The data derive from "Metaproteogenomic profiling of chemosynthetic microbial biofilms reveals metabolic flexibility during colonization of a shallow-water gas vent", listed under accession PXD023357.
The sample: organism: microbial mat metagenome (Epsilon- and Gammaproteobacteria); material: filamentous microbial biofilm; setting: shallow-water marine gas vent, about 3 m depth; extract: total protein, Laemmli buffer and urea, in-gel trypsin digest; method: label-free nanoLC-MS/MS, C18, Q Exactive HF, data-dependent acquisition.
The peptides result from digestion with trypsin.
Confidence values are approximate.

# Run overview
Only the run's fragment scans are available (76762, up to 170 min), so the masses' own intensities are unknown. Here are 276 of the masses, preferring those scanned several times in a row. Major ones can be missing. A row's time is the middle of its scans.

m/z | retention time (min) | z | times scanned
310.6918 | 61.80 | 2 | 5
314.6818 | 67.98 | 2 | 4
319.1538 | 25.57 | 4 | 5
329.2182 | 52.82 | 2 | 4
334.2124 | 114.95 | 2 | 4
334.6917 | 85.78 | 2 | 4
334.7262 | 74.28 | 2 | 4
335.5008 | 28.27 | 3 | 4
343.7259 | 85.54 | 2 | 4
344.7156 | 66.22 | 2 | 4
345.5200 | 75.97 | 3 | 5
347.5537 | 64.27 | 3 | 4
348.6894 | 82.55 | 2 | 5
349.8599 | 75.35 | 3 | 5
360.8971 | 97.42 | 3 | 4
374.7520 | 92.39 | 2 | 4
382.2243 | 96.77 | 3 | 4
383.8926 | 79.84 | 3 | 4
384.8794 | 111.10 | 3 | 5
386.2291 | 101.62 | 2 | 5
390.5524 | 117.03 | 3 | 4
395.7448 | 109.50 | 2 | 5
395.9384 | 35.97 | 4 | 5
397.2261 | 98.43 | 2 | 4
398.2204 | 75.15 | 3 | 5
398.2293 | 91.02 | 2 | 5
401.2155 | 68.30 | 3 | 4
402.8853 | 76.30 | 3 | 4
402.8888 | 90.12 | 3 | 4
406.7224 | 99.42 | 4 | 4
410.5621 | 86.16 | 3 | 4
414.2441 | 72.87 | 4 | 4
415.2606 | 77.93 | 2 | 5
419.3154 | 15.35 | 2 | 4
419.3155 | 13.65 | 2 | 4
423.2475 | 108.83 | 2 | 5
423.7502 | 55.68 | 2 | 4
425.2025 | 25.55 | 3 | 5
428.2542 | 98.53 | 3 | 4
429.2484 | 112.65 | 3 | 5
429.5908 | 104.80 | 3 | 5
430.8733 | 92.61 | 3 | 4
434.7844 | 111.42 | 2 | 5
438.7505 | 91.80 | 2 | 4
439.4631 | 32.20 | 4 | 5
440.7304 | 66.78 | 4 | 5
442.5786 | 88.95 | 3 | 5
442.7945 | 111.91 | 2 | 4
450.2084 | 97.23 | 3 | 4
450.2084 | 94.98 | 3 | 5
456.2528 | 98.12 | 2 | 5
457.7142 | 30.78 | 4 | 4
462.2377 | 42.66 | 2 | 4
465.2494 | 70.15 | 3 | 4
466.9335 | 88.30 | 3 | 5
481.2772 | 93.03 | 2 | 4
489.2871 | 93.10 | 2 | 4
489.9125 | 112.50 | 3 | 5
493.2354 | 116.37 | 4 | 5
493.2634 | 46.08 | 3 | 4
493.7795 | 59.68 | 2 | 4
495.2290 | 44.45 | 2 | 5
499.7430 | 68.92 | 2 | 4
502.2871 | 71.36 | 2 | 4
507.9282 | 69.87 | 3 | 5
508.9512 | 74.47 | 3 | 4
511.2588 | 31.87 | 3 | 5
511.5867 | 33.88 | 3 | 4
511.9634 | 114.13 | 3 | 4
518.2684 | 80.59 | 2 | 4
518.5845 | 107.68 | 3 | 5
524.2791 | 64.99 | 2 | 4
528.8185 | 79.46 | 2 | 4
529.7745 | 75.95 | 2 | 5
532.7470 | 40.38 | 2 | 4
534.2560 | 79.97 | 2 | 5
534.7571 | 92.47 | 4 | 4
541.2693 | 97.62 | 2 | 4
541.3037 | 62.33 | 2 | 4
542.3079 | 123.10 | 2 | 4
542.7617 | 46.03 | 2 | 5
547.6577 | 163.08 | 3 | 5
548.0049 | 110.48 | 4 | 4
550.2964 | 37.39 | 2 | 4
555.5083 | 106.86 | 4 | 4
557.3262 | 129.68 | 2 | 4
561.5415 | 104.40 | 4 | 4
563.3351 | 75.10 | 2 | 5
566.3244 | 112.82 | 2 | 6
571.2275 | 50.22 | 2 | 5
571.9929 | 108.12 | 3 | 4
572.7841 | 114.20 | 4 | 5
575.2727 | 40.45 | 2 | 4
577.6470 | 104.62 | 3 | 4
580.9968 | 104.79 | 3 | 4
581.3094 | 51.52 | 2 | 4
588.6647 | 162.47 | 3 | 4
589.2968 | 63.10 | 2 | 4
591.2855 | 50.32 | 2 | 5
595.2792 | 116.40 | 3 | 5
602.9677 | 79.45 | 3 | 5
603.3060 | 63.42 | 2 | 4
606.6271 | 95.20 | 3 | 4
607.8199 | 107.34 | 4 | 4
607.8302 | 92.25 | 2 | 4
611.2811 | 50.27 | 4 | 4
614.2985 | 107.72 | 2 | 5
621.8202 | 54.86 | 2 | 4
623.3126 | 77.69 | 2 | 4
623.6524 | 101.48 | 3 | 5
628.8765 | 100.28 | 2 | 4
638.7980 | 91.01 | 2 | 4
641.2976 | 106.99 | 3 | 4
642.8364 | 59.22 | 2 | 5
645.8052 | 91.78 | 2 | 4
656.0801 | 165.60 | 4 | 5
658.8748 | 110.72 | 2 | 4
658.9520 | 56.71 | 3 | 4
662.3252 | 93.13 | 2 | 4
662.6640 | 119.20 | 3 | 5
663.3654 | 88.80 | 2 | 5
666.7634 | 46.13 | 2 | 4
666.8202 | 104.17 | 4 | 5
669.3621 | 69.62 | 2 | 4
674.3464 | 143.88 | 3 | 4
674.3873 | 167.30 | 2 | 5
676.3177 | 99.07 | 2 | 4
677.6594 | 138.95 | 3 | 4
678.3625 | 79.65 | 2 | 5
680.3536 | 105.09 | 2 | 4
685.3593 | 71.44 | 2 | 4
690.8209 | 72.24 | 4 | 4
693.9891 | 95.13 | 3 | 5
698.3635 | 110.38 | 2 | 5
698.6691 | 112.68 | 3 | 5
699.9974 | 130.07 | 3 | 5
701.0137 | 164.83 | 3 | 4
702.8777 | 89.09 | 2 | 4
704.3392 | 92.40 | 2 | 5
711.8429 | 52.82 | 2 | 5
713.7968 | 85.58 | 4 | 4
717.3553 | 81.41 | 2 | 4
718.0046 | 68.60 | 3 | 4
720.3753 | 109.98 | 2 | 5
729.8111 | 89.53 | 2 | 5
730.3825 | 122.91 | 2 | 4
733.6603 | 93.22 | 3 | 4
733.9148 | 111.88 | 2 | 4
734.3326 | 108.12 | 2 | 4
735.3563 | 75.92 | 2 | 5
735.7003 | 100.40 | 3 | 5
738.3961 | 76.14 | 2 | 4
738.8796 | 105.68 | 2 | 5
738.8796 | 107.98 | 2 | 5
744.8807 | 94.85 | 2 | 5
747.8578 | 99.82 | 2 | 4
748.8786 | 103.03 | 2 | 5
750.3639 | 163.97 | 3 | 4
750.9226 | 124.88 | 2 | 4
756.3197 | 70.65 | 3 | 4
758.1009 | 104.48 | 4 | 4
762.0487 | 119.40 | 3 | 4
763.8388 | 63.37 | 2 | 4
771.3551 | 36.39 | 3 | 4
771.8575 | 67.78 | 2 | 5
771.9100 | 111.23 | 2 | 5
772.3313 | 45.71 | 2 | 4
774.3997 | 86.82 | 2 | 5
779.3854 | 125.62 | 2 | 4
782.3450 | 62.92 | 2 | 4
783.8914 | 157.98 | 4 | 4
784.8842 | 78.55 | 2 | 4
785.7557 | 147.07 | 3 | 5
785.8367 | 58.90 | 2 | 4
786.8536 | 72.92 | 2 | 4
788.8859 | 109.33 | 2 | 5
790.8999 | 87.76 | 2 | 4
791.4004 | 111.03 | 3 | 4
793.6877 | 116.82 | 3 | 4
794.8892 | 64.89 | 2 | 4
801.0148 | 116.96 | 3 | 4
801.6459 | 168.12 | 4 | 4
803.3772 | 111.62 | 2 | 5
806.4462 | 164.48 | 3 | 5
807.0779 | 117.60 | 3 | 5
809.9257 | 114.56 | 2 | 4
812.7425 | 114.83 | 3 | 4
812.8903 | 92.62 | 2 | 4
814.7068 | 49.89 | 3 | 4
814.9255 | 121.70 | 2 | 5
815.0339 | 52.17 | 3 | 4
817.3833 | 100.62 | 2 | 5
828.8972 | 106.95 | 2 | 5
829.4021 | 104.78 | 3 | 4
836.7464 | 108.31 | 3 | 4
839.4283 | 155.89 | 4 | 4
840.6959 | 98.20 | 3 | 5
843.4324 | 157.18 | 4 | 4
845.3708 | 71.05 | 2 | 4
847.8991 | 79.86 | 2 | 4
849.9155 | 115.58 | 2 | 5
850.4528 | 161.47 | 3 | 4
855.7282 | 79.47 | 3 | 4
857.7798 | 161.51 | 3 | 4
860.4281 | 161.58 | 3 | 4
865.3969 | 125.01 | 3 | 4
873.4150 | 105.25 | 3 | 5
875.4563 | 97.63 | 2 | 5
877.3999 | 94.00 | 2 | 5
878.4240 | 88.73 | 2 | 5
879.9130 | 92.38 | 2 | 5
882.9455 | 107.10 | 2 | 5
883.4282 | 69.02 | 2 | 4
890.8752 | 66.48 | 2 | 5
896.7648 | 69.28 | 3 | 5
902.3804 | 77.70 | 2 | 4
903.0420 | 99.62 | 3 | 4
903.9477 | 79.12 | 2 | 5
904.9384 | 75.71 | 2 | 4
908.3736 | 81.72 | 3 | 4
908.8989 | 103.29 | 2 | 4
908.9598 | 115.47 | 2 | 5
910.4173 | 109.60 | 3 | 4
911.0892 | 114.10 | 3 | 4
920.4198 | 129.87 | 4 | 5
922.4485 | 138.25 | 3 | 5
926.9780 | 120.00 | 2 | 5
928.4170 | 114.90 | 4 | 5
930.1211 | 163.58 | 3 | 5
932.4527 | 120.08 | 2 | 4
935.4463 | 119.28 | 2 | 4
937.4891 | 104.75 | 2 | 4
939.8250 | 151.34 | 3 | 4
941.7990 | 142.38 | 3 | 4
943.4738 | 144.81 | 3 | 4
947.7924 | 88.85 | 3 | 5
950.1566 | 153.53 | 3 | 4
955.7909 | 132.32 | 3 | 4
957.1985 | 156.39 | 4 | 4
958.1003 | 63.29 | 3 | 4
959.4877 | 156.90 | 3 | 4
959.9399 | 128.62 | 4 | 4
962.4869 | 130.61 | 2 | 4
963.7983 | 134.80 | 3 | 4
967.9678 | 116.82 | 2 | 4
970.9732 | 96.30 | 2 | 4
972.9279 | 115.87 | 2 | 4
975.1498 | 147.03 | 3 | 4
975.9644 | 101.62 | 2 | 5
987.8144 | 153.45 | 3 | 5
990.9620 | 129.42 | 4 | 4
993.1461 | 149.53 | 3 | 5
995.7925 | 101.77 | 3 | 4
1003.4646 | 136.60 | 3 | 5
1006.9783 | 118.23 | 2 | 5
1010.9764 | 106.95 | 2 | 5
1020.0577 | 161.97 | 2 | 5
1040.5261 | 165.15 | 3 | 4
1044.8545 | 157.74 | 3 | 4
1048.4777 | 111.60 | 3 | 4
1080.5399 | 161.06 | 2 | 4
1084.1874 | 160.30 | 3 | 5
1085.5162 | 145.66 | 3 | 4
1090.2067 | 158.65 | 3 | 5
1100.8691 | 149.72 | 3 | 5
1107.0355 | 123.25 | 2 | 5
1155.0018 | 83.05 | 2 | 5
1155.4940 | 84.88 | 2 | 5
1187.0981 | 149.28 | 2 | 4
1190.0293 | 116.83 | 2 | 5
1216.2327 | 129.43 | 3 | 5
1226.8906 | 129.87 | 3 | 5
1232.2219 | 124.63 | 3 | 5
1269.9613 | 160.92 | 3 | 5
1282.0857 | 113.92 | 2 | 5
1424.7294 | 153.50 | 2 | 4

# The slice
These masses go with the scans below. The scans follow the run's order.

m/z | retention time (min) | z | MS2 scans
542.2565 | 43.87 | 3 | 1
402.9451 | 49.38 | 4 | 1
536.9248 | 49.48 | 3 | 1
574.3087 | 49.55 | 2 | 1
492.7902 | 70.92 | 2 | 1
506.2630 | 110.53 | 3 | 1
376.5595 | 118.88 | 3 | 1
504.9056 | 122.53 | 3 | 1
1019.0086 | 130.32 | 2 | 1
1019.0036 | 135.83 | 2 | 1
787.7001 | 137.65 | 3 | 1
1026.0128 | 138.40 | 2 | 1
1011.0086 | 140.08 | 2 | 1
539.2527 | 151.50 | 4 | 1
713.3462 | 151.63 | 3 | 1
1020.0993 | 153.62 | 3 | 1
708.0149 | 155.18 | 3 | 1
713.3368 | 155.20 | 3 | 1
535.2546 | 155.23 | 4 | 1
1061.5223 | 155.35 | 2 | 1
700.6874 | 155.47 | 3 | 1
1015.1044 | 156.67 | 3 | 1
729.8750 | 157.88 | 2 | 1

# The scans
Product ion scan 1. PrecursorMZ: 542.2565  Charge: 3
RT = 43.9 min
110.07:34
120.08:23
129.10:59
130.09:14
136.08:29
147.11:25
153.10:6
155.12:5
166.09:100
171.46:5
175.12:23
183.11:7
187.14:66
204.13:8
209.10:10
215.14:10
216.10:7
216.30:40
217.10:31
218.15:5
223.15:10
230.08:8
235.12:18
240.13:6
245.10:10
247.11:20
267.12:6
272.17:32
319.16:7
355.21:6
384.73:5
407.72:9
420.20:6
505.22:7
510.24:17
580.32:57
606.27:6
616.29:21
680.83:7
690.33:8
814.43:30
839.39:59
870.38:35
Potential peptides:
1. VM(+15.99)FGSDSAPHPQHAK (very high, 99%)
Ion assignments:
129.10  y1-H2O
580.32  y5
110.07  imm H
814.43  y7
147.11  y1
120.08  imm F
616.29  y12++
247.11  b2
130.09  y1-NH3
407.72  y7++
183.11  b2-CH4SO
680.83  y13-H2O++
355.21  y3
218.15  y2

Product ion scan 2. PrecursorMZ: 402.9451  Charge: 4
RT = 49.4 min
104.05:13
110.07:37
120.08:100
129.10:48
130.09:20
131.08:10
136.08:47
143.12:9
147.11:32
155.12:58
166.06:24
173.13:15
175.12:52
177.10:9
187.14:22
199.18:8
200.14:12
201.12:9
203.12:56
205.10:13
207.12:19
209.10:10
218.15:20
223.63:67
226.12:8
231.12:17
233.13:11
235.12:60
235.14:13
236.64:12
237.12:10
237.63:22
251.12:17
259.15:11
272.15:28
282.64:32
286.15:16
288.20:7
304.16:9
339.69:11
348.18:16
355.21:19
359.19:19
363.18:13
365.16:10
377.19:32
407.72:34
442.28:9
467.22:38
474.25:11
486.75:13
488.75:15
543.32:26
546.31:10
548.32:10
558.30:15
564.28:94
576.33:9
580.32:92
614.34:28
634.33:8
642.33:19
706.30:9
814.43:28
Relative to scan 1, this peptide measures about 16.00 Da lighter. Recurring here: that scan's y1, y2, y3, y5, y7 and y7++. Shifted by that mass: scan 1's b2 to 231.12.
Potential peptides:
1. VMFGSDSAPHPQHAK (very high, 99%)
Ion assignments:
120.08  imm F
580.32  y5
203.12  a2
129.10  y1-H2O
110.07  imm H
407.72  y7++
147.11  y1
814.43  y7
130.09  y1-NH3
218.15  y2
359.19  y6++
355.21  y3
231.12  b2
104.05  imm M
486.75  y9++
363.18  y10+++
200.14  y2-H2O
201.12  y2-NH3

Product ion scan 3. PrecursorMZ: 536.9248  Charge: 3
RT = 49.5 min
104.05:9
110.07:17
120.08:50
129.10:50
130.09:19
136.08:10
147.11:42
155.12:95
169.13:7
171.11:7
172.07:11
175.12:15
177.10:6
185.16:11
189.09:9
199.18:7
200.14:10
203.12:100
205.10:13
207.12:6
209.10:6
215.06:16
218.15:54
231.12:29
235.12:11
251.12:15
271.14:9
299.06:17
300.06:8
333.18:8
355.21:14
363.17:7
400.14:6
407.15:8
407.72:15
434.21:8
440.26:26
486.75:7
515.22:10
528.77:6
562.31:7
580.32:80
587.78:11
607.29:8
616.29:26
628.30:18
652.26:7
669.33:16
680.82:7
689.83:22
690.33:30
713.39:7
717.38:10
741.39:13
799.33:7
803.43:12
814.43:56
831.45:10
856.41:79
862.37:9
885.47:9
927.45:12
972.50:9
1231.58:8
The same neutral mass as scan 2, at another charge and at about the same time. The peaks in common include that scan's b2, y1, y2, y3, y5, y7, y7++ and y9++.
Potential peptides:
1. VMFGSDSAPHPQHAK (very high, 99%)
Ion assignments:
203.12  a2
580.32  y5
814.43  y7
218.15  y2
129.10  y1-H2O
120.08  imm F
147.11  y1
690.33  y13++ isotope
231.12  b2
616.29  y12++
689.83  y13++
130.09  y1-NH3
110.07  imm H
407.72  y7++
355.21  y3
205.10  internal-FG
587.78  y11++
235.12  internal-PH
717.38  y6
200.14  y2-H2O
885.47  y8
972.50  y9
104.05  imm M
1231.58  y12
407.15  internal-FGSD
434.21  internal-PQHA
607.29  y12-H2O++
363.17  internal-HPQ
486.75  y9++
680.82  y13-H2O++
209.10  internal-HA
177.10  internal-FG-CO
207.12  internal-PH-CO

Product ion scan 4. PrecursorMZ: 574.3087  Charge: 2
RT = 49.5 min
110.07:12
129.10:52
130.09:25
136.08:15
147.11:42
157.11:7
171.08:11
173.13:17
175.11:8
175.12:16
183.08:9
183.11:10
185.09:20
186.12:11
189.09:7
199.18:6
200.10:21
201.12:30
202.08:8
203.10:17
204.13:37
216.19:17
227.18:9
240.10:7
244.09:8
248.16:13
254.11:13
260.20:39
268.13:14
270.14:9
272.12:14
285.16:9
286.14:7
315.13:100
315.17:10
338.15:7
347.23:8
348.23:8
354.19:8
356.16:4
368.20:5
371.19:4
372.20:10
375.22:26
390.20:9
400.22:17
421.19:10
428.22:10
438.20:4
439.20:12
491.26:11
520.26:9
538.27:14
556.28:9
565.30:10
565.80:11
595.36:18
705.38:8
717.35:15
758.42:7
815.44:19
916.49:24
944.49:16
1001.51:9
Potential peptides:
1. RPVIEYGEGK (very high, 99%)
Ion assignments:
129.10  y1-H2O
147.11  y1
204.13  y2
130.09  y1-NH3
916.49  a8
815.44  b7
595.36  b5
944.49  b8
136.08  imm Y
268.13  y5-H2O++
565.80  precursor-NH3++
186.12  y2-H2O
565.30  precursor-H2O++
315.17  y3-H2O
390.20  y4
1001.51  b9
244.09  internal-GEG
758.42  b6

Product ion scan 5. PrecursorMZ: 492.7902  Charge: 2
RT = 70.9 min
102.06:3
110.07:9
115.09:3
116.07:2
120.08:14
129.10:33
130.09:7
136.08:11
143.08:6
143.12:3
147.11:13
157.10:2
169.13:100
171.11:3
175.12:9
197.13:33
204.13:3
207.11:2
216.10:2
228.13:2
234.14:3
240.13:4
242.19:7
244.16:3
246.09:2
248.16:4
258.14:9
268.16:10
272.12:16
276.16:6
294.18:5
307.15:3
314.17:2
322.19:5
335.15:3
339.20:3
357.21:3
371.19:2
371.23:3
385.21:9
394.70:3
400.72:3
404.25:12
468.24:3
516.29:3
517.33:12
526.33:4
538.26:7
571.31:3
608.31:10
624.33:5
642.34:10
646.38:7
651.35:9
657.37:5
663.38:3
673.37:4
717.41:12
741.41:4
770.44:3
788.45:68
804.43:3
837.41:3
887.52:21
Potential peptides:
1. VPAAEIKEK (high, 90%)
2. PVAAEIKEK (very low, 5%)
Ion assignments under the best match:
169.13  a2
788.45  y7
129.10  y1-H2O
197.13  b2
272.12  internal-AAE
147.11  y1
717.41  y6
517.33  y4
404.25  y3
268.16  b3
385.21  internal-AAEI
258.14  y2-H2O
130.09  y1-NH3
646.38  y5
242.19  internal-IK
276.16  y2
143.08  internal-AA
240.13  internal-PAA
468.24  b5
770.44  y7-H2O
371.23  internal-EIK
339.20  b4
115.09  internal-AA-CO
102.06  imm E
314.17  internal-AEI

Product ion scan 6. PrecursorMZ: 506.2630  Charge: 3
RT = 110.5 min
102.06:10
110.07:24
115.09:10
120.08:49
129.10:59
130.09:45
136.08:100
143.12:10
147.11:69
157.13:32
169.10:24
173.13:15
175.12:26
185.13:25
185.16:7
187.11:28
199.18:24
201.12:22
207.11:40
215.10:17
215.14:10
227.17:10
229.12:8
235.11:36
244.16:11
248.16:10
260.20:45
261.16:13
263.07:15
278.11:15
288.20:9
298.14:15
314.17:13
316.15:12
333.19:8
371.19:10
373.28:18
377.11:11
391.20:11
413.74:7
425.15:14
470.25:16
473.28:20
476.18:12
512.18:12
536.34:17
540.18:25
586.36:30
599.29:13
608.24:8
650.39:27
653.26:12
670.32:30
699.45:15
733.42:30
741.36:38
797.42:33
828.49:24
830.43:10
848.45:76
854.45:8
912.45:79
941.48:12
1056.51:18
Potential peptides:
1. YALLDSLAAEHSAR (high, 85%)
2. YALIDSLAAEHSAR (very low, 10%)
Ion assignments under the best match:
136.08  imm Y
207.11  a2
741.36  y7
235.11  b2
670.32  y6
175.12  y1
110.07  imm H
1056.51  y10
470.25  y4
298.14  internal-LDS-H2O
599.29  y5
316.15  internal-LDS
941.48  y9
371.19  y7++
102.06  imm E
854.45  y8
333.19  y3

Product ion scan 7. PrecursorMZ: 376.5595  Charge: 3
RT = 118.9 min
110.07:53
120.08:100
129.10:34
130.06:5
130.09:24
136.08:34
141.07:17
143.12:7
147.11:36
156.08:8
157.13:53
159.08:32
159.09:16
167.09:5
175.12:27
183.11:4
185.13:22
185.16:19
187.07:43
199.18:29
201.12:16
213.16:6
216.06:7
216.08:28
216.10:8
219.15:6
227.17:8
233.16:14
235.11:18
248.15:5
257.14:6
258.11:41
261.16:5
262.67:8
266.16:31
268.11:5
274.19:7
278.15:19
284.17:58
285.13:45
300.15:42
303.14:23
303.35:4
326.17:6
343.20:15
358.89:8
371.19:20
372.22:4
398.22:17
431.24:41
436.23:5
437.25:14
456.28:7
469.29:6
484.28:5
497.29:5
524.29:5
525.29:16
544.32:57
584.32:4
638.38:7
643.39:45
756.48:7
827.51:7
Potential peptides:
1. LADALVIFHK isolated at M+1 (very high, 99%)
Ion assignments:
120.08  imm F
284.17  y2
544.32  y4
110.07  imm H
157.13  a2
643.39  y5
285.13  internal-FH
187.07  internal-AD
300.15  b3
258.11  internal-ADA
431.24  y3
147.11  y1
129.10  y1-H2O
159.08  internal-AD-CO
266.16  y2-H2O
130.09  y1-NH3
185.13  b2
371.19  b4
185.16  internal-LV-CO
398.22  internal-IFH
343.20  a4
233.16  internal-IF-CO
827.51  y7
756.48  y6
456.28  a5
213.16  internal-LV
257.14  internal-FH-CO
497.29  internal-VIFH
261.16  internal-IF
484.28  b5

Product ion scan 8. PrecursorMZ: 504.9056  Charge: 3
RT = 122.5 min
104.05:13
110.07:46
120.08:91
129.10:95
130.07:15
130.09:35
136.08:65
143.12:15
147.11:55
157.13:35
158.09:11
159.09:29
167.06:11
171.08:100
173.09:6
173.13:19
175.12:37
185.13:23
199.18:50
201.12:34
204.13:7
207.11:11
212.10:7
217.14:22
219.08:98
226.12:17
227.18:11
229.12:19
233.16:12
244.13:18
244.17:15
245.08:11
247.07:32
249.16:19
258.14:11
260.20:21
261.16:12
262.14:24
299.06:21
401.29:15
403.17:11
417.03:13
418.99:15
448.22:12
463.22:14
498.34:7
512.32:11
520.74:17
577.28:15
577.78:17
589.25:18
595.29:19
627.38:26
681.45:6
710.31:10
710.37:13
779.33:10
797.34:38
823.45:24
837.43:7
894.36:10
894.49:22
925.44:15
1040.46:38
Potential peptides:
1. DMIIDKSDFWDK (very high, 99%)
Ion assignments:
219.08  a2
129.10  y1-H2O
120.08  imm F
147.11  y1
797.34  y6
1040.46  y8
130.09  y1-NH3
247.07  b2
159.09  imm W
262.14  y2
595.29  y4
244.13  y2-H2O
520.74  y8++
577.78  y9++ isotope
577.28  y9++
925.44  y7
463.22  y7++
104.05  imm M
448.22  y3
779.33  y6-H2O
710.31  y5

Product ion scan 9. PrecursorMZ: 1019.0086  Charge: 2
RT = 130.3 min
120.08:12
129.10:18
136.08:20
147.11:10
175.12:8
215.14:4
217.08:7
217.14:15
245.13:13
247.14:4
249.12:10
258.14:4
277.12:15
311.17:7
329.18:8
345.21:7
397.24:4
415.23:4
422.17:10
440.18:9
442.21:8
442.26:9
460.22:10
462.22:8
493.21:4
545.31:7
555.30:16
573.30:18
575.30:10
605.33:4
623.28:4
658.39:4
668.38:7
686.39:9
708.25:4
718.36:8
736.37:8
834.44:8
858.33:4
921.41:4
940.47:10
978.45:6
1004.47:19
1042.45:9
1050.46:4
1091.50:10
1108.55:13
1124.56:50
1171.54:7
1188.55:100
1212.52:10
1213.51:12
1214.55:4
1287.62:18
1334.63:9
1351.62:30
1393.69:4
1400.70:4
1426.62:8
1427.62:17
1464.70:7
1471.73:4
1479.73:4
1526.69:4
Potential peptides:
1. MLIGSALYPSPANM(+15.99)EDAIK (very high, 99%)
Ion assignments:
1188.55  y11
1124.56  y11-CH4SO
1351.62  y12
136.08  imm Y
1004.47  y9
1287.62  y12-CH4SO
129.10  y1-H2O
573.30  b6
555.30  b6-H2O
217.14  a2
245.13  b2
575.30  y5
147.11  y1
1091.50  y10
940.47  y9-CH4SO
686.39  b7
329.18  internal-IGSA
545.31  a6
668.38  b7-H2O
1464.70  y13
1400.70  y13-CH4SO
1471.73  y14-CH4SO
415.23  b4
258.14  internal-IGS
658.39  a7

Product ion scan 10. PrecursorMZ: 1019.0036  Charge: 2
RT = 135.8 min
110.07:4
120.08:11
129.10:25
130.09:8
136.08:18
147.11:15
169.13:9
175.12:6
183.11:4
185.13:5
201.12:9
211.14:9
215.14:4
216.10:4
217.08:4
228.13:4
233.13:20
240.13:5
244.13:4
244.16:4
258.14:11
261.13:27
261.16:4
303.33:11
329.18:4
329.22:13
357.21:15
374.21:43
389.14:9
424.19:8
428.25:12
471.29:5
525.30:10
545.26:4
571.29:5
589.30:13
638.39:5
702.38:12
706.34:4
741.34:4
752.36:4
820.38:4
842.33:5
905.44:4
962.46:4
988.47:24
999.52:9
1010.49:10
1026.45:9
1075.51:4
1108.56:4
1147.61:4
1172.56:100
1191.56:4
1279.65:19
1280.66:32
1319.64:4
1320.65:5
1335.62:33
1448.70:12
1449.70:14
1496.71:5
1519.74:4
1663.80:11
Potential peptides:
1. M(+15.99)LIGSALYPSPANMEDAIK (very high, 99%)
Ion assignments:
1172.56  y11
374.21  b3
1335.62  y12
261.13  b2
129.10  y1-H2O
988.47  y9
233.13  a2
136.08  imm Y
147.11  y1
1449.70  y13 isotope
589.30  b6
1448.70  y13
702.38  b7
428.25  y4-H2O
258.14  internal-IGS
1663.80  y16
525.30  b6-CH4SO
1010.49  precursor-NH3++
130.09  y1-NH3
638.39  b7-CH4SO
571.29  b6-H2O
185.13  internal-AL
240.13  internal-IGS-H2O
1075.51  y10
329.18  internal-IGSA
216.10  internal-GSA
820.38  y7
1519.74  y14
706.34  y6

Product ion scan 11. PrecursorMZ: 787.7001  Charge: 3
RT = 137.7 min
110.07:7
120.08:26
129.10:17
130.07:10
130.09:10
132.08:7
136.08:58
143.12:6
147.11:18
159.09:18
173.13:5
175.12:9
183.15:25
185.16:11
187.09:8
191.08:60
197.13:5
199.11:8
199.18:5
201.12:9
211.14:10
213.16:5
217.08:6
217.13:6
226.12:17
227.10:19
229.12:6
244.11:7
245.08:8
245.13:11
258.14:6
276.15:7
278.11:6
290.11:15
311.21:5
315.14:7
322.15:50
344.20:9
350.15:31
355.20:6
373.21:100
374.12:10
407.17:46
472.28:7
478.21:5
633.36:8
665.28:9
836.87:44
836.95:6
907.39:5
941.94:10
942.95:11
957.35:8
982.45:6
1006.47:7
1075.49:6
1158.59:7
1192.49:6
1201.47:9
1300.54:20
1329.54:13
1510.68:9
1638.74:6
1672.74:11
Potential peptides:
1. YWGAPIPFVHC(+57.02)DDC(+57.02)GLVPEK isolated at M+1 (very high, 99%)
Ion assignments:
373.21  y3
136.08  imm Y
322.15  a2
407.17  b3
836.87  y14++
350.15  b2
120.08  imm F
183.15  internal-PI-CO
227.10  internal-PE
147.11  y1
159.09  imm W
129.10  y1-H2O
226.12  internal-GAP
1329.54  y11
1672.74  y14
245.13  internal-PF
185.16  internal-LV-CO
211.14  internal-PI
941.94  y16++
130.09  y1-NH3
344.20  internal-PFV
665.28  y11++
199.11  internal-PE-CO
276.15  y2
110.07  imm H
472.28  y4
315.14  internal-WGA
244.11  internal-WG
355.20  y3-H2O
217.13  internal-PF-CO
258.14  y2-H2O
1192.49  y10
213.16  internal-LV
478.21  b4
197.13  internal-VP

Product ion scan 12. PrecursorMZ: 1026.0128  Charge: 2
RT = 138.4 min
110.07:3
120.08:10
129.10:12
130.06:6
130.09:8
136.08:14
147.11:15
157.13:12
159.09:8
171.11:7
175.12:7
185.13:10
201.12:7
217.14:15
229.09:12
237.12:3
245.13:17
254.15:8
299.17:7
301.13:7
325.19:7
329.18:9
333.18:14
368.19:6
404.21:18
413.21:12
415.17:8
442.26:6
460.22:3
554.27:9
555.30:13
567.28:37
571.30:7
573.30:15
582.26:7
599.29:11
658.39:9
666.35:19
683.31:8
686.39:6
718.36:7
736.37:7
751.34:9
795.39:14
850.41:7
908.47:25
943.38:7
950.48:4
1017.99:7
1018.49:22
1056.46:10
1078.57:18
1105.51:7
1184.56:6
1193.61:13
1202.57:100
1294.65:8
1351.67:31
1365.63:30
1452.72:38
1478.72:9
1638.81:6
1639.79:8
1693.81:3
Compared with scan 9, this peptide measures about 14.01 Da heavier. The peaks in common include scan 9's b2, b6, b7 and y1. Shifted by that mass: scan 9's y9 to 1018.49, y10 to 1105.51, y11 to 1202.57, y12 to 1365.63, y13 to 1478.72.
Potential peptides:
1. MLIGSALYPSPANM(+15.99)ED(+14.02)AIK (moderate, 70%)
2. MLIGSALYPSPANM(+15.99)E(+14.02)DAIK (very low, 15%)
3. something else (very low, 15%)
Ion assignments under the best match:
1202.57  y11
1365.63  y12
1018.49  y9
245.13  b2
217.14  a2
147.11  y1
573.30  b6
136.08  imm Y
555.30  b6-H2O
129.10  y1-H2O
329.18  internal-IGSA
658.39  a7
1478.72  y13
683.31  y12++
130.09  y1-NH3
1105.51  y10
442.26  y4-H2O
686.39  b7
1184.56  y11-H2O
1693.81  y16

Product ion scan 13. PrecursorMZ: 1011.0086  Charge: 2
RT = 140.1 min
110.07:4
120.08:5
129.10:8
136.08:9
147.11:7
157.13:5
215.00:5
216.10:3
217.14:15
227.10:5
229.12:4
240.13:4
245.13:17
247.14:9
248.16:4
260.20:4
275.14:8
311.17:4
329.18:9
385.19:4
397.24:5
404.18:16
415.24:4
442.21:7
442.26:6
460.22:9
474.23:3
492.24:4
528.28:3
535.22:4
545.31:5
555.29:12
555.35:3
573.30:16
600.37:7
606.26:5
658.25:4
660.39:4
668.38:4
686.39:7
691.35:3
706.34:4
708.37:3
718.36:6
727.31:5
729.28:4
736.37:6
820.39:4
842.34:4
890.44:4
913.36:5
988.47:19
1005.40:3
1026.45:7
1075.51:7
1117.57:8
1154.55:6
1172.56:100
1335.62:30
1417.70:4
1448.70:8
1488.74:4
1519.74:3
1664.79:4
Compared with scan 10, the neutral mass is about 15.99 Da lighter. The peaks in common include scan 10's y6, y7, y9, y10, y11, y12, y13 and y14. Shifted by that mass: that scan's b2 to 245.13, b6 to 573.30, b7 to 686.39.
Potential peptides:
1. MLIGSALYPSPANMEDAIK (very high, 99%)
Ion assignments:
1172.56  y11
1335.62  y12
988.47  y9
245.13  b2
573.30  b6
217.14  a2
555.29  b6-H2O
136.08  imm Y
329.18  internal-IGSA
129.10  y1-H2O
1448.70  y13
1075.51  y10
147.11  y1
686.39  b7
1154.55  y11-H2O
545.31  a6
658.25  internal-PANMED
260.20  y2
415.24  b4
706.34  y6
820.39  y7
668.38  b7-H2O
1519.74  y14
216.10  internal-GSA

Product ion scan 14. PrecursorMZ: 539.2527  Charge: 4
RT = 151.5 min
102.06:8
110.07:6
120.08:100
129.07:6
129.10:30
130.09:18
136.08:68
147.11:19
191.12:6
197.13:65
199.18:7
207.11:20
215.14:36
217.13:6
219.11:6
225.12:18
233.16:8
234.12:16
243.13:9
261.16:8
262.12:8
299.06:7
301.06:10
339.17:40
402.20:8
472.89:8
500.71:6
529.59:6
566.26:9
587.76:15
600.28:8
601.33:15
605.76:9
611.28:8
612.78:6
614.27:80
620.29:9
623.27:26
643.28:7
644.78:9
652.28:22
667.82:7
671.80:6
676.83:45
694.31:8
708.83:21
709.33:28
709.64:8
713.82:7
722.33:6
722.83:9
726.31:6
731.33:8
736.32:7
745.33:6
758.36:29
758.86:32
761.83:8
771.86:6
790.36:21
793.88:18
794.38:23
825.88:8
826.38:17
Potential peptides:
1. ELNFAYLEINPFVM(+15.99)QGSK, carrying a calcium ion in place of two protons (+37.947 Da) at an undetermined site (low, 40%)
2. something else (low, 60%)
Ion assignments:
120.08  imm F
136.08  imm Y
676.83  y12-CH4SO++
339.17  b3-H2O
215.14  a2
758.86  y13-CH4SO++ isotope
129.10  y1-H2O
758.36  y13-CH4SO++
709.33  y12++ isotope
794.38  y7-H2O
652.28  y11++
708.83  y12++
790.36  y13++
147.11  y1
793.88  y14-CH4SO++
225.12  b2-H2O
130.09  y1-NH3
601.33  y6-CH4SO
243.13  b2
566.26  y5
620.29  y11-CH4SO++
825.88  y14++
402.20  y4-NH3
102.06  a1
643.28  y11-H2O++

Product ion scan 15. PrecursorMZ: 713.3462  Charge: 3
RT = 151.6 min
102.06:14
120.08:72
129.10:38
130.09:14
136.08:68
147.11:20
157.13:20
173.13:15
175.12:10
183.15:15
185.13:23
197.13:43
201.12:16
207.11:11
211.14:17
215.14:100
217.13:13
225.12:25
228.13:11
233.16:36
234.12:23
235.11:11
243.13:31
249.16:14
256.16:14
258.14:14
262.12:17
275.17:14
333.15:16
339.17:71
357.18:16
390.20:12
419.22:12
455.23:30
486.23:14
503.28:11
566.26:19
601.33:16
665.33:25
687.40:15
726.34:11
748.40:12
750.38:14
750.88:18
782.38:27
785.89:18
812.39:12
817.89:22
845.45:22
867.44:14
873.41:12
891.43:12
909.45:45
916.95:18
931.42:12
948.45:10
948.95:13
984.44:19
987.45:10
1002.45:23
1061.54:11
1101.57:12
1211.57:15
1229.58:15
Potential peptides:
1. ELNFAYLEINPFVM(+15.99)QGSK and a sodium ion in place of a proton (+21.982 Da), position not fixed by the fragments (high, 90%)
Ion assignments:
215.14  a2
120.08  imm F
339.17  b3-H2O
136.08  imm Y
909.45  y8
129.10  y1-H2O
243.13  b2
455.23  y8++
782.38  y13++
665.33  y6
225.12  b2-H2O
234.12  internal-NF-CO
1002.45  b8
817.89  y14++
845.45  y8-CH4SO
147.11  y1
984.44  b8-H2O
566.26  y5
785.89  y14-CH4SO++
750.88  y13-CH4SO++ isotope
262.12  internal-NF
357.18  b3
333.15  internal-NFA
601.33  y6-CH4SO
1211.57  b10-H2O
1229.58  b10
130.09  y1-NH3
750.38  y13-CH4SO++
486.23  b4-H2O
102.06  a1
948.95  y16++ isotope
891.43  y15++
812.39  y7
419.22  y4
748.40  y7-CH4SO
228.13  internal-LN
207.11  internal-AY-CO
235.11  internal-AY
948.45  y16++

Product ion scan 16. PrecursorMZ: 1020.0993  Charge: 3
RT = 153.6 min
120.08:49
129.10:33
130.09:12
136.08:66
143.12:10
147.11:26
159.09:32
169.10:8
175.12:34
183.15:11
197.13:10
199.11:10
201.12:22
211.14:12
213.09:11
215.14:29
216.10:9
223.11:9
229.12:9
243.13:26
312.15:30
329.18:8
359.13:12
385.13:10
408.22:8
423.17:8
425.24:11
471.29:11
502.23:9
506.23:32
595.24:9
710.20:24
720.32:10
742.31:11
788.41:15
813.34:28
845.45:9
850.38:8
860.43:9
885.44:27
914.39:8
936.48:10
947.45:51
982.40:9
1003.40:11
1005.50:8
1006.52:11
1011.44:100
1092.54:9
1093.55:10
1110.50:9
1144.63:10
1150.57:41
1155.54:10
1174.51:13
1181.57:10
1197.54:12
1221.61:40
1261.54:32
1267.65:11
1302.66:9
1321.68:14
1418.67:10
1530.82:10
Potential peptides:
1. LDDTAGFMMVEEWGDVSYPTAFGM(+15.99)EDK isolated at M+1 (high, 90%)
Ion assignments:
1011.44  y9
136.08  imm Y
947.45  y9-CH4SO
120.08  imm F
129.10  y1-H2O
159.09  imm W
506.23  y9++
1261.54  y11
813.34  y7
147.11  y1
201.12  a2
1174.51  y10
130.09  y1-NH3
359.13  internal-WGD
1197.54  y11-CH4SO
742.31  y6
720.32  b7
1110.50  y10-CH4SO
595.24  y5
229.12  b2
982.40  b9
423.17  internal-AFGM(+15.99)
914.39  y8

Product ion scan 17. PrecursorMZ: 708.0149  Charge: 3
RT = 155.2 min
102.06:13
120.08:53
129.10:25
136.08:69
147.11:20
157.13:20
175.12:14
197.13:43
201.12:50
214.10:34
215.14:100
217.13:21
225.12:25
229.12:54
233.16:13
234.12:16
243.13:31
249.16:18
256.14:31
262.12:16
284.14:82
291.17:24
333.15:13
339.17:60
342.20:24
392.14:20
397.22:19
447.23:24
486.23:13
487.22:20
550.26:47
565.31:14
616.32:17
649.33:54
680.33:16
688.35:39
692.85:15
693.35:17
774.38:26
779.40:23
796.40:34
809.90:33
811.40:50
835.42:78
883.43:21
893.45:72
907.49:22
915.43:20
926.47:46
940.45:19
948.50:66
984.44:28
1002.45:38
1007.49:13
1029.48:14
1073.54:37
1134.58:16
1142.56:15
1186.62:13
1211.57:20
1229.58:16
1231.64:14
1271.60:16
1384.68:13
Relative to scan 15, the neutral mass is about 15.99 Da lighter. Shared peaks include that scan's b2, b8, b10 and y1. Shifted by that mass, divided by the ion's charge: that scan's y5 to 550.26, y6 to 649.33, y7 to 796.40, y8 to 893.45, y8++ to 447.23.
Potential peptides:
1. ELNFAYLEINPFVMQGSK + a sodium ion in place of a proton (+21.982 Da) (site open) (high, 90%)
Ion assignments:
215.14  a2
893.45  y8
136.08  imm Y
339.17  b3-H2O
649.33  y6
120.08  imm F
550.26  y5
1002.45  b8
796.40  y7
809.90  y14++
243.13  b2
984.44  b8-H2O
774.38  y13++
225.12  b2-H2O
129.10  y1-H2O
291.17  y3
447.23  y8++
883.43  y15++
147.11  y1
487.22  b4-NH3
1211.57  b10-H2O
940.45  y16++
1271.60  y11
262.12  internal-NF
1229.58  b10
234.12  internal-NF-CO
692.85  y12++
333.15  internal-NFA
486.23  b4-H2O
1007.49  y9
1384.68  y12
102.06  a1

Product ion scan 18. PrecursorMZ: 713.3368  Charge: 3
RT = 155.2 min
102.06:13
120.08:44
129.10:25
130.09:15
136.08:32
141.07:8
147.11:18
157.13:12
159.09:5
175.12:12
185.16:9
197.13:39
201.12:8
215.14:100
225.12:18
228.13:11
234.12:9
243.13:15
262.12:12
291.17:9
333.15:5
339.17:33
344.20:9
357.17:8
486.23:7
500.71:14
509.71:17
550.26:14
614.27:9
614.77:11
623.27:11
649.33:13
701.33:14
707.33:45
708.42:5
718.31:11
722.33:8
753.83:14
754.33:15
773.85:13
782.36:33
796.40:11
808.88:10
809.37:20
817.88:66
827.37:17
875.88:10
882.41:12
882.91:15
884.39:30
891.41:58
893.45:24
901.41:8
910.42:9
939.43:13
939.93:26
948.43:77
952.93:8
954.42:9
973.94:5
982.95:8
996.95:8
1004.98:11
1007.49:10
Compared with scan 17, the neutral mass is about 15.97 Da heavier. Recurring here: that scan's b2, y1, y3, y5, y6, y7, y8 and y9. Shifted by that mass, divided by the ion's charge: scan 17's y13++ to 782.36, y14++ to 817.88, y15++ to 891.41, y16++ to 948.43.
Potential peptides:
1. ELNFAYLEINPFVMQGSK, carrying a calcium ion in place of two protons (+37.947 Da) at an undetermined site (high, 90%)
Ion assignments:
215.14  a2
948.43  y16++
817.88  y14++
891.41  y15++
707.33  precursor-H2O+++
120.08  imm F
339.17  b3-H2O
782.36  y13++
136.08  imm Y
939.93  y16-NH3++
129.10  y1-H2O
893.45  y8
809.37  y14-H2O++ isotope
147.11  y1
225.12  b2-H2O
882.91  y15-H2O++ isotope
243.13  b2
130.09  y1-NH3
550.26  y5
102.06  a1
773.85  y13-NH3++
939.43  y16-H2O++
649.33  y6
882.41  y15-H2O++
262.12  internal-NF
1004.98  y17++
796.40  y7
228.13  internal-LN
808.88  y14-H2O++
1007.49  y9
234.12  internal-NF-CO
291.17  y3
344.20  internal-PFV
357.17  b3
486.23  b4-H2O
333.15  internal-NFA

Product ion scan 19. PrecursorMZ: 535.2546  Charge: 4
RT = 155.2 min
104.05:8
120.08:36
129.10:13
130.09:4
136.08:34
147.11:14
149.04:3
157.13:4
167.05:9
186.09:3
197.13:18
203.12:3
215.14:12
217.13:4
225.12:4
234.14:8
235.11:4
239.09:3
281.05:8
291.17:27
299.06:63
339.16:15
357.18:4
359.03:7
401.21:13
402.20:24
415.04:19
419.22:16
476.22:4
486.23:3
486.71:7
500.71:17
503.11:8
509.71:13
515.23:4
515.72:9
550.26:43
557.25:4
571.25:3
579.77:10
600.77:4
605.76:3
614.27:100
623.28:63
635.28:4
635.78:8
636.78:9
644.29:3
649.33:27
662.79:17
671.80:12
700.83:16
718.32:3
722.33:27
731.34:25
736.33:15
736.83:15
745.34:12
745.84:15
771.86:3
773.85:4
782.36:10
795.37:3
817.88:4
Same neutral mass as scan 18, in a different charge state and at about the same time. Shared peaks include scan 18's b3, y1, y3, y5, y6, y13++ and y14++.
Potential peptides:
1. ELNFAYLEINPFVMQGSK and a calcium ion in place of two protons (+37.947 Da), position not fixed by the fragments (high, 90%)
Ion assignments:
550.26  y5
120.08  imm F
136.08  imm Y
649.33  y6
291.17  y3
402.20  y4-NH3
700.83  y12++
419.22  y4
339.16  b3-H2O
147.11  y1
129.10  y1-H2O
401.21  y4-H2O
215.14  a2
782.36  y13++
234.14  y2
104.05  imm M
635.78  y11-NH3++
357.18  b3
817.88  y14++
773.85  y13-NH3++
635.28  y11-H2O++
225.12  b2-H2O
130.09  y1-NH3
644.29  y11++
486.23  b4-H2O

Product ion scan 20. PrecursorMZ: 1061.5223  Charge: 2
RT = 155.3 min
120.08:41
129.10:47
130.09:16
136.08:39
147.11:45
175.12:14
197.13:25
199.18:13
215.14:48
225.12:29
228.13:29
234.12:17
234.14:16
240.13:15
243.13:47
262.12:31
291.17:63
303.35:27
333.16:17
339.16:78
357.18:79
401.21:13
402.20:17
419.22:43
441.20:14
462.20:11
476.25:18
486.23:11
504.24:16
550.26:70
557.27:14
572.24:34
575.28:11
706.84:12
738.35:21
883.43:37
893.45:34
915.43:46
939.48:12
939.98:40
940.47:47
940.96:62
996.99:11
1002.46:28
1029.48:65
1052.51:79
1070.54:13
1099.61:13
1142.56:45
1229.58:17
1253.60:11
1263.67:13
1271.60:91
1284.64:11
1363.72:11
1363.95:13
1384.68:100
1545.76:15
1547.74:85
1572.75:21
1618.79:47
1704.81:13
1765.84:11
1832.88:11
The same neutral mass as scan 17, at another charge and at about the same time. Recurring here: scan 17's b10, y1, y3, y5, y8, y11, y12 and y15++.
Potential peptides:
1. ELNFAYLEINPFVMQGSK with a sodium ion in place of a proton (+21.982 Da); the site is not settled (high, 90%)
Ion assignments:
1384.68  y12
1271.60  y11
1547.74  y13
357.18  b3
1052.51  precursor-H2O++
339.16  b3-H2O
550.26  y5
291.17  y3
215.14  a2
243.13  b2
129.10  y1-H2O
1618.79  y14
147.11  y1
419.22  y4
120.08  imm F
136.08  imm Y
883.43  y15++
893.45  y8
262.12  internal-NF
228.13  internal-LN
225.12  b2-H2O
1002.46  b8
738.35  b6
476.25  a4
234.12  internal-NF-CO
333.16  internal-NFA
402.20  y4-NH3
1229.58  b10
234.14  y2
130.09  y1-NH3
504.24  b4
557.27  b5-H2O
401.21  y4-H2O
575.28  b5
1765.84  y15
486.23  b4-H2O
1253.60  y11-H2O
996.99  y17++

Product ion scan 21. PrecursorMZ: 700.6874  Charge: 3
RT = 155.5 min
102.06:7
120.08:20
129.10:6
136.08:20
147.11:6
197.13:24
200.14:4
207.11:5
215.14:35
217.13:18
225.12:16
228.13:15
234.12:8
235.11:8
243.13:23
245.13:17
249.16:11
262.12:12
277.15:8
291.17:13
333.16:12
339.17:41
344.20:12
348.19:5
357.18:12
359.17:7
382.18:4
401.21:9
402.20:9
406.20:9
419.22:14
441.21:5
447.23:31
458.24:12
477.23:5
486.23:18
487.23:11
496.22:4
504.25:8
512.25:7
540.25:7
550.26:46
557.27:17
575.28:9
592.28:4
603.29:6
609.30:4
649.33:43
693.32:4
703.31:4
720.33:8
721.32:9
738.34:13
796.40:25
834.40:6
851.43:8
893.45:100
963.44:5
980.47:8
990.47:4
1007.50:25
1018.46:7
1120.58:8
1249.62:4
Against scan 17, this peptide measures about 21.98 Da lighter. Recurring here: that scan's y1, y3, y5, y6, y7, y8, y8++ and y9. Shifted by that mass: scan 17's b8 to 980.47, y11 to 1249.62.
Potential peptides:
1. ELNFAYLEINPFVMQGSK (very high, 99%)
Ion assignments:
893.45  y8
550.26  y5
649.33  y6
339.17  b3-H2O
215.14  a2
447.23  y8++
796.40  y7
1007.50  y9
243.13  b2
136.08  imm Y
120.08  imm F
217.13  internal-PF-CO
486.23  b4-H2O
557.27  b5-H2O
245.13  internal-PF
225.12  b2-H2O
228.13  internal-LN
419.22  y4
291.17  y3
738.34  b6
333.16  internal-NFA
344.20  internal-PFV
262.12  internal-NF
357.18  b3
458.24  internal-NPFV
249.16  internal-YL-CO
575.28  b5
401.21  y4-H2O
402.20  y4-NH3
721.32  b6-NH3
406.20  internal-YLE
980.47  b8
720.33  b6-H2O
234.12  internal-NF-CO
1120.58  y10
235.11  internal-AY
504.25  b4
277.15  internal-YL
851.43  b7
102.06  a1
359.17  internal-NPF
147.11  y1
834.40  b7-NH3
603.29  internal-PFVMQ
129.10  y1-H2O
477.23  internal-AYLE
963.44  b8-NH3
207.11  internal-AY-CO
348.19  internal-AYL
1249.62  y11
496.22  internal-NFAY
990.47  y9-NH3
382.18  internal-FAY
200.14  internal-LN-CO

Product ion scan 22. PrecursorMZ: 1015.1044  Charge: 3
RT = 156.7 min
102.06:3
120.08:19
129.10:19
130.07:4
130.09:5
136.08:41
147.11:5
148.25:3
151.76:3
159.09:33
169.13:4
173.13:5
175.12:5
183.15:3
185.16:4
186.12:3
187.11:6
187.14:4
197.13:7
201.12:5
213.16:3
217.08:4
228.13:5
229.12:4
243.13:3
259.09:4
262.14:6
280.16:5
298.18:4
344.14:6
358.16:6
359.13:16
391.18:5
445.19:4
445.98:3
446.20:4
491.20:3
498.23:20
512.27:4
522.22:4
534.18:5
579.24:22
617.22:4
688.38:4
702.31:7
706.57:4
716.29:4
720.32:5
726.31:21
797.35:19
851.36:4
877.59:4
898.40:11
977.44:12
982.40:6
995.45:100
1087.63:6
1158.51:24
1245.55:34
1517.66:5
Potential peptides:
1. LDDTAGFMMVEEWGDVSYPTAFGMEDK isolated at M+2 (very high, 99%)
Ion assignments:
995.45  y9
136.08  imm Y
1245.55  y11
159.09  imm W
1158.51  y10
579.24  y5
726.31  y6
498.23  y9++
120.08  imm F
797.35  y7
129.10  y1-H2O
359.13  internal-WGD
977.44  y9-H2O
898.40  y8
702.31  b7-H2O
358.16  internal-VEE
187.11  internal-VS
344.14  b3
262.14  y2
982.40  b9
147.11  y1
391.18  y3
201.12  a2
720.32  b7
130.09  y1-NH3
229.12  b2
851.36  b8
217.08  internal-DT
259.09  internal-EE
445.19  b4
522.22  y4
102.06  imm E

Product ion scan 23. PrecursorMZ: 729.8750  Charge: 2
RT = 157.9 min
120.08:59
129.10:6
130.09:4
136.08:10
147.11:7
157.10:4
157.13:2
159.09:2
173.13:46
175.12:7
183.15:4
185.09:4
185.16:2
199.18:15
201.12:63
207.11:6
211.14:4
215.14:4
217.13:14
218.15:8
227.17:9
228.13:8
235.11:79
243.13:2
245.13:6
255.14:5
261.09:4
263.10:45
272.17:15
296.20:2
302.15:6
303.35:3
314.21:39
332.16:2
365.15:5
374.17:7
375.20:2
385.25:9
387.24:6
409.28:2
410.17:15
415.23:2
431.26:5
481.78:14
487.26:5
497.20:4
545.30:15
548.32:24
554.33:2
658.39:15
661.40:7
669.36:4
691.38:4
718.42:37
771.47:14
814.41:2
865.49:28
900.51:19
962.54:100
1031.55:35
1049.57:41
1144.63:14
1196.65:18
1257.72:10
Potential peptides:
1. DFFSPFGIYLPR (very high, 99%)
Ion assignments:
962.54  y8
235.11  a2
120.08  imm F
263.10  b2
1049.57  y9
718.42  y6
865.49  y7
548.32  y4
1196.65  y10
272.17  y2
410.17  b3
217.13  internal-PF-CO
481.78  y8++
136.08  imm Y
385.25  y3
661.40  y5
175.12  y1
302.15  internal-PFG
245.13  internal-PF
255.14  y2-NH3
183.15  internal-LP-CO
691.38  internal-PFGIYL
497.20  b4
211.14  internal-LP
157.10  internal-SP-CO
185.09  internal-SP
415.23  internal-PFGI
332.16  internal-FSP

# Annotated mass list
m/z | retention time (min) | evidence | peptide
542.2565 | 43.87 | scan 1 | VM(+15.99)FGSDSAPHPQHAK
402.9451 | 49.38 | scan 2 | VMFGSDSAPHPQHAK
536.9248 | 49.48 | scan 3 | VMFGSDSAPHPQHAK
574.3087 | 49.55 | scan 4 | RPVIEYGEGK
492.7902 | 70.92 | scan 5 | VPAAEIKEK
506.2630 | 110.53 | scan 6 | YALLDSLAAEHSAR
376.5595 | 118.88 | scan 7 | LADALVIFHK isolated at M+1
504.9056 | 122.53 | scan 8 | DMIIDKSDFWDK
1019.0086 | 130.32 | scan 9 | MLIGSALYPSPANM(+15.99)EDAIK
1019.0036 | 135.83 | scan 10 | M(+15.99)LIGSALYPSPANMEDAIK
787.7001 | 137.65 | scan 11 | YWGAPIPFVHC(+57.02)DDC(+57.02)GLVPEK isolated at M+1
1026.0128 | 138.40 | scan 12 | MLIGSALYPSPANM(+15.99)ED(+14.02)AIK (site uncertain)
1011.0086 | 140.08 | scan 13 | MLIGSALYPSPANMEDAIK
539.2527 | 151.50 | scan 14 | ELNFAYLEINPFVM(+15.99)QGSK with a calcium ion in place of two protons (+37.947 Da); the site is not settled (only a guess)
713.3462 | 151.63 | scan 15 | ELNFAYLEINPFVM(+15.99)QGSK plus a sodium ion in place of a proton (+21.982 Da), site not determined
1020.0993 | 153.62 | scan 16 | LDDTAGFMMVEEWGDVSYPTAFGM(+15.99)EDK isolated at M+1
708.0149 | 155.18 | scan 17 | ELNFAYLEINPFVMQGSK with a sodium ion in place of a proton (+21.982 Da); the site is not settled
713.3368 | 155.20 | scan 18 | ELNFAYLEINPFVMQGSK and a calcium ion in place of two protons (+37.947 Da), position not fixed by the fragments
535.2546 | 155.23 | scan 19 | ELNFAYLEINPFVMQGSK, carrying a calcium ion in place of two protons (+37.947 Da) at an undetermined site
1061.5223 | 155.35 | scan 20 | ELNFAYLEINPFVMQGSK with a sodium ion in place of a proton (+21.982 Da); the site is not settled
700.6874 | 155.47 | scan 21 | ELNFAYLEINPFVMQGSK
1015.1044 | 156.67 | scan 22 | LDDTAGFMMVEEWGDVSYPTAFGMEDK isolated at M+2
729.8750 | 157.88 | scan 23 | DFFSPFGIYLPR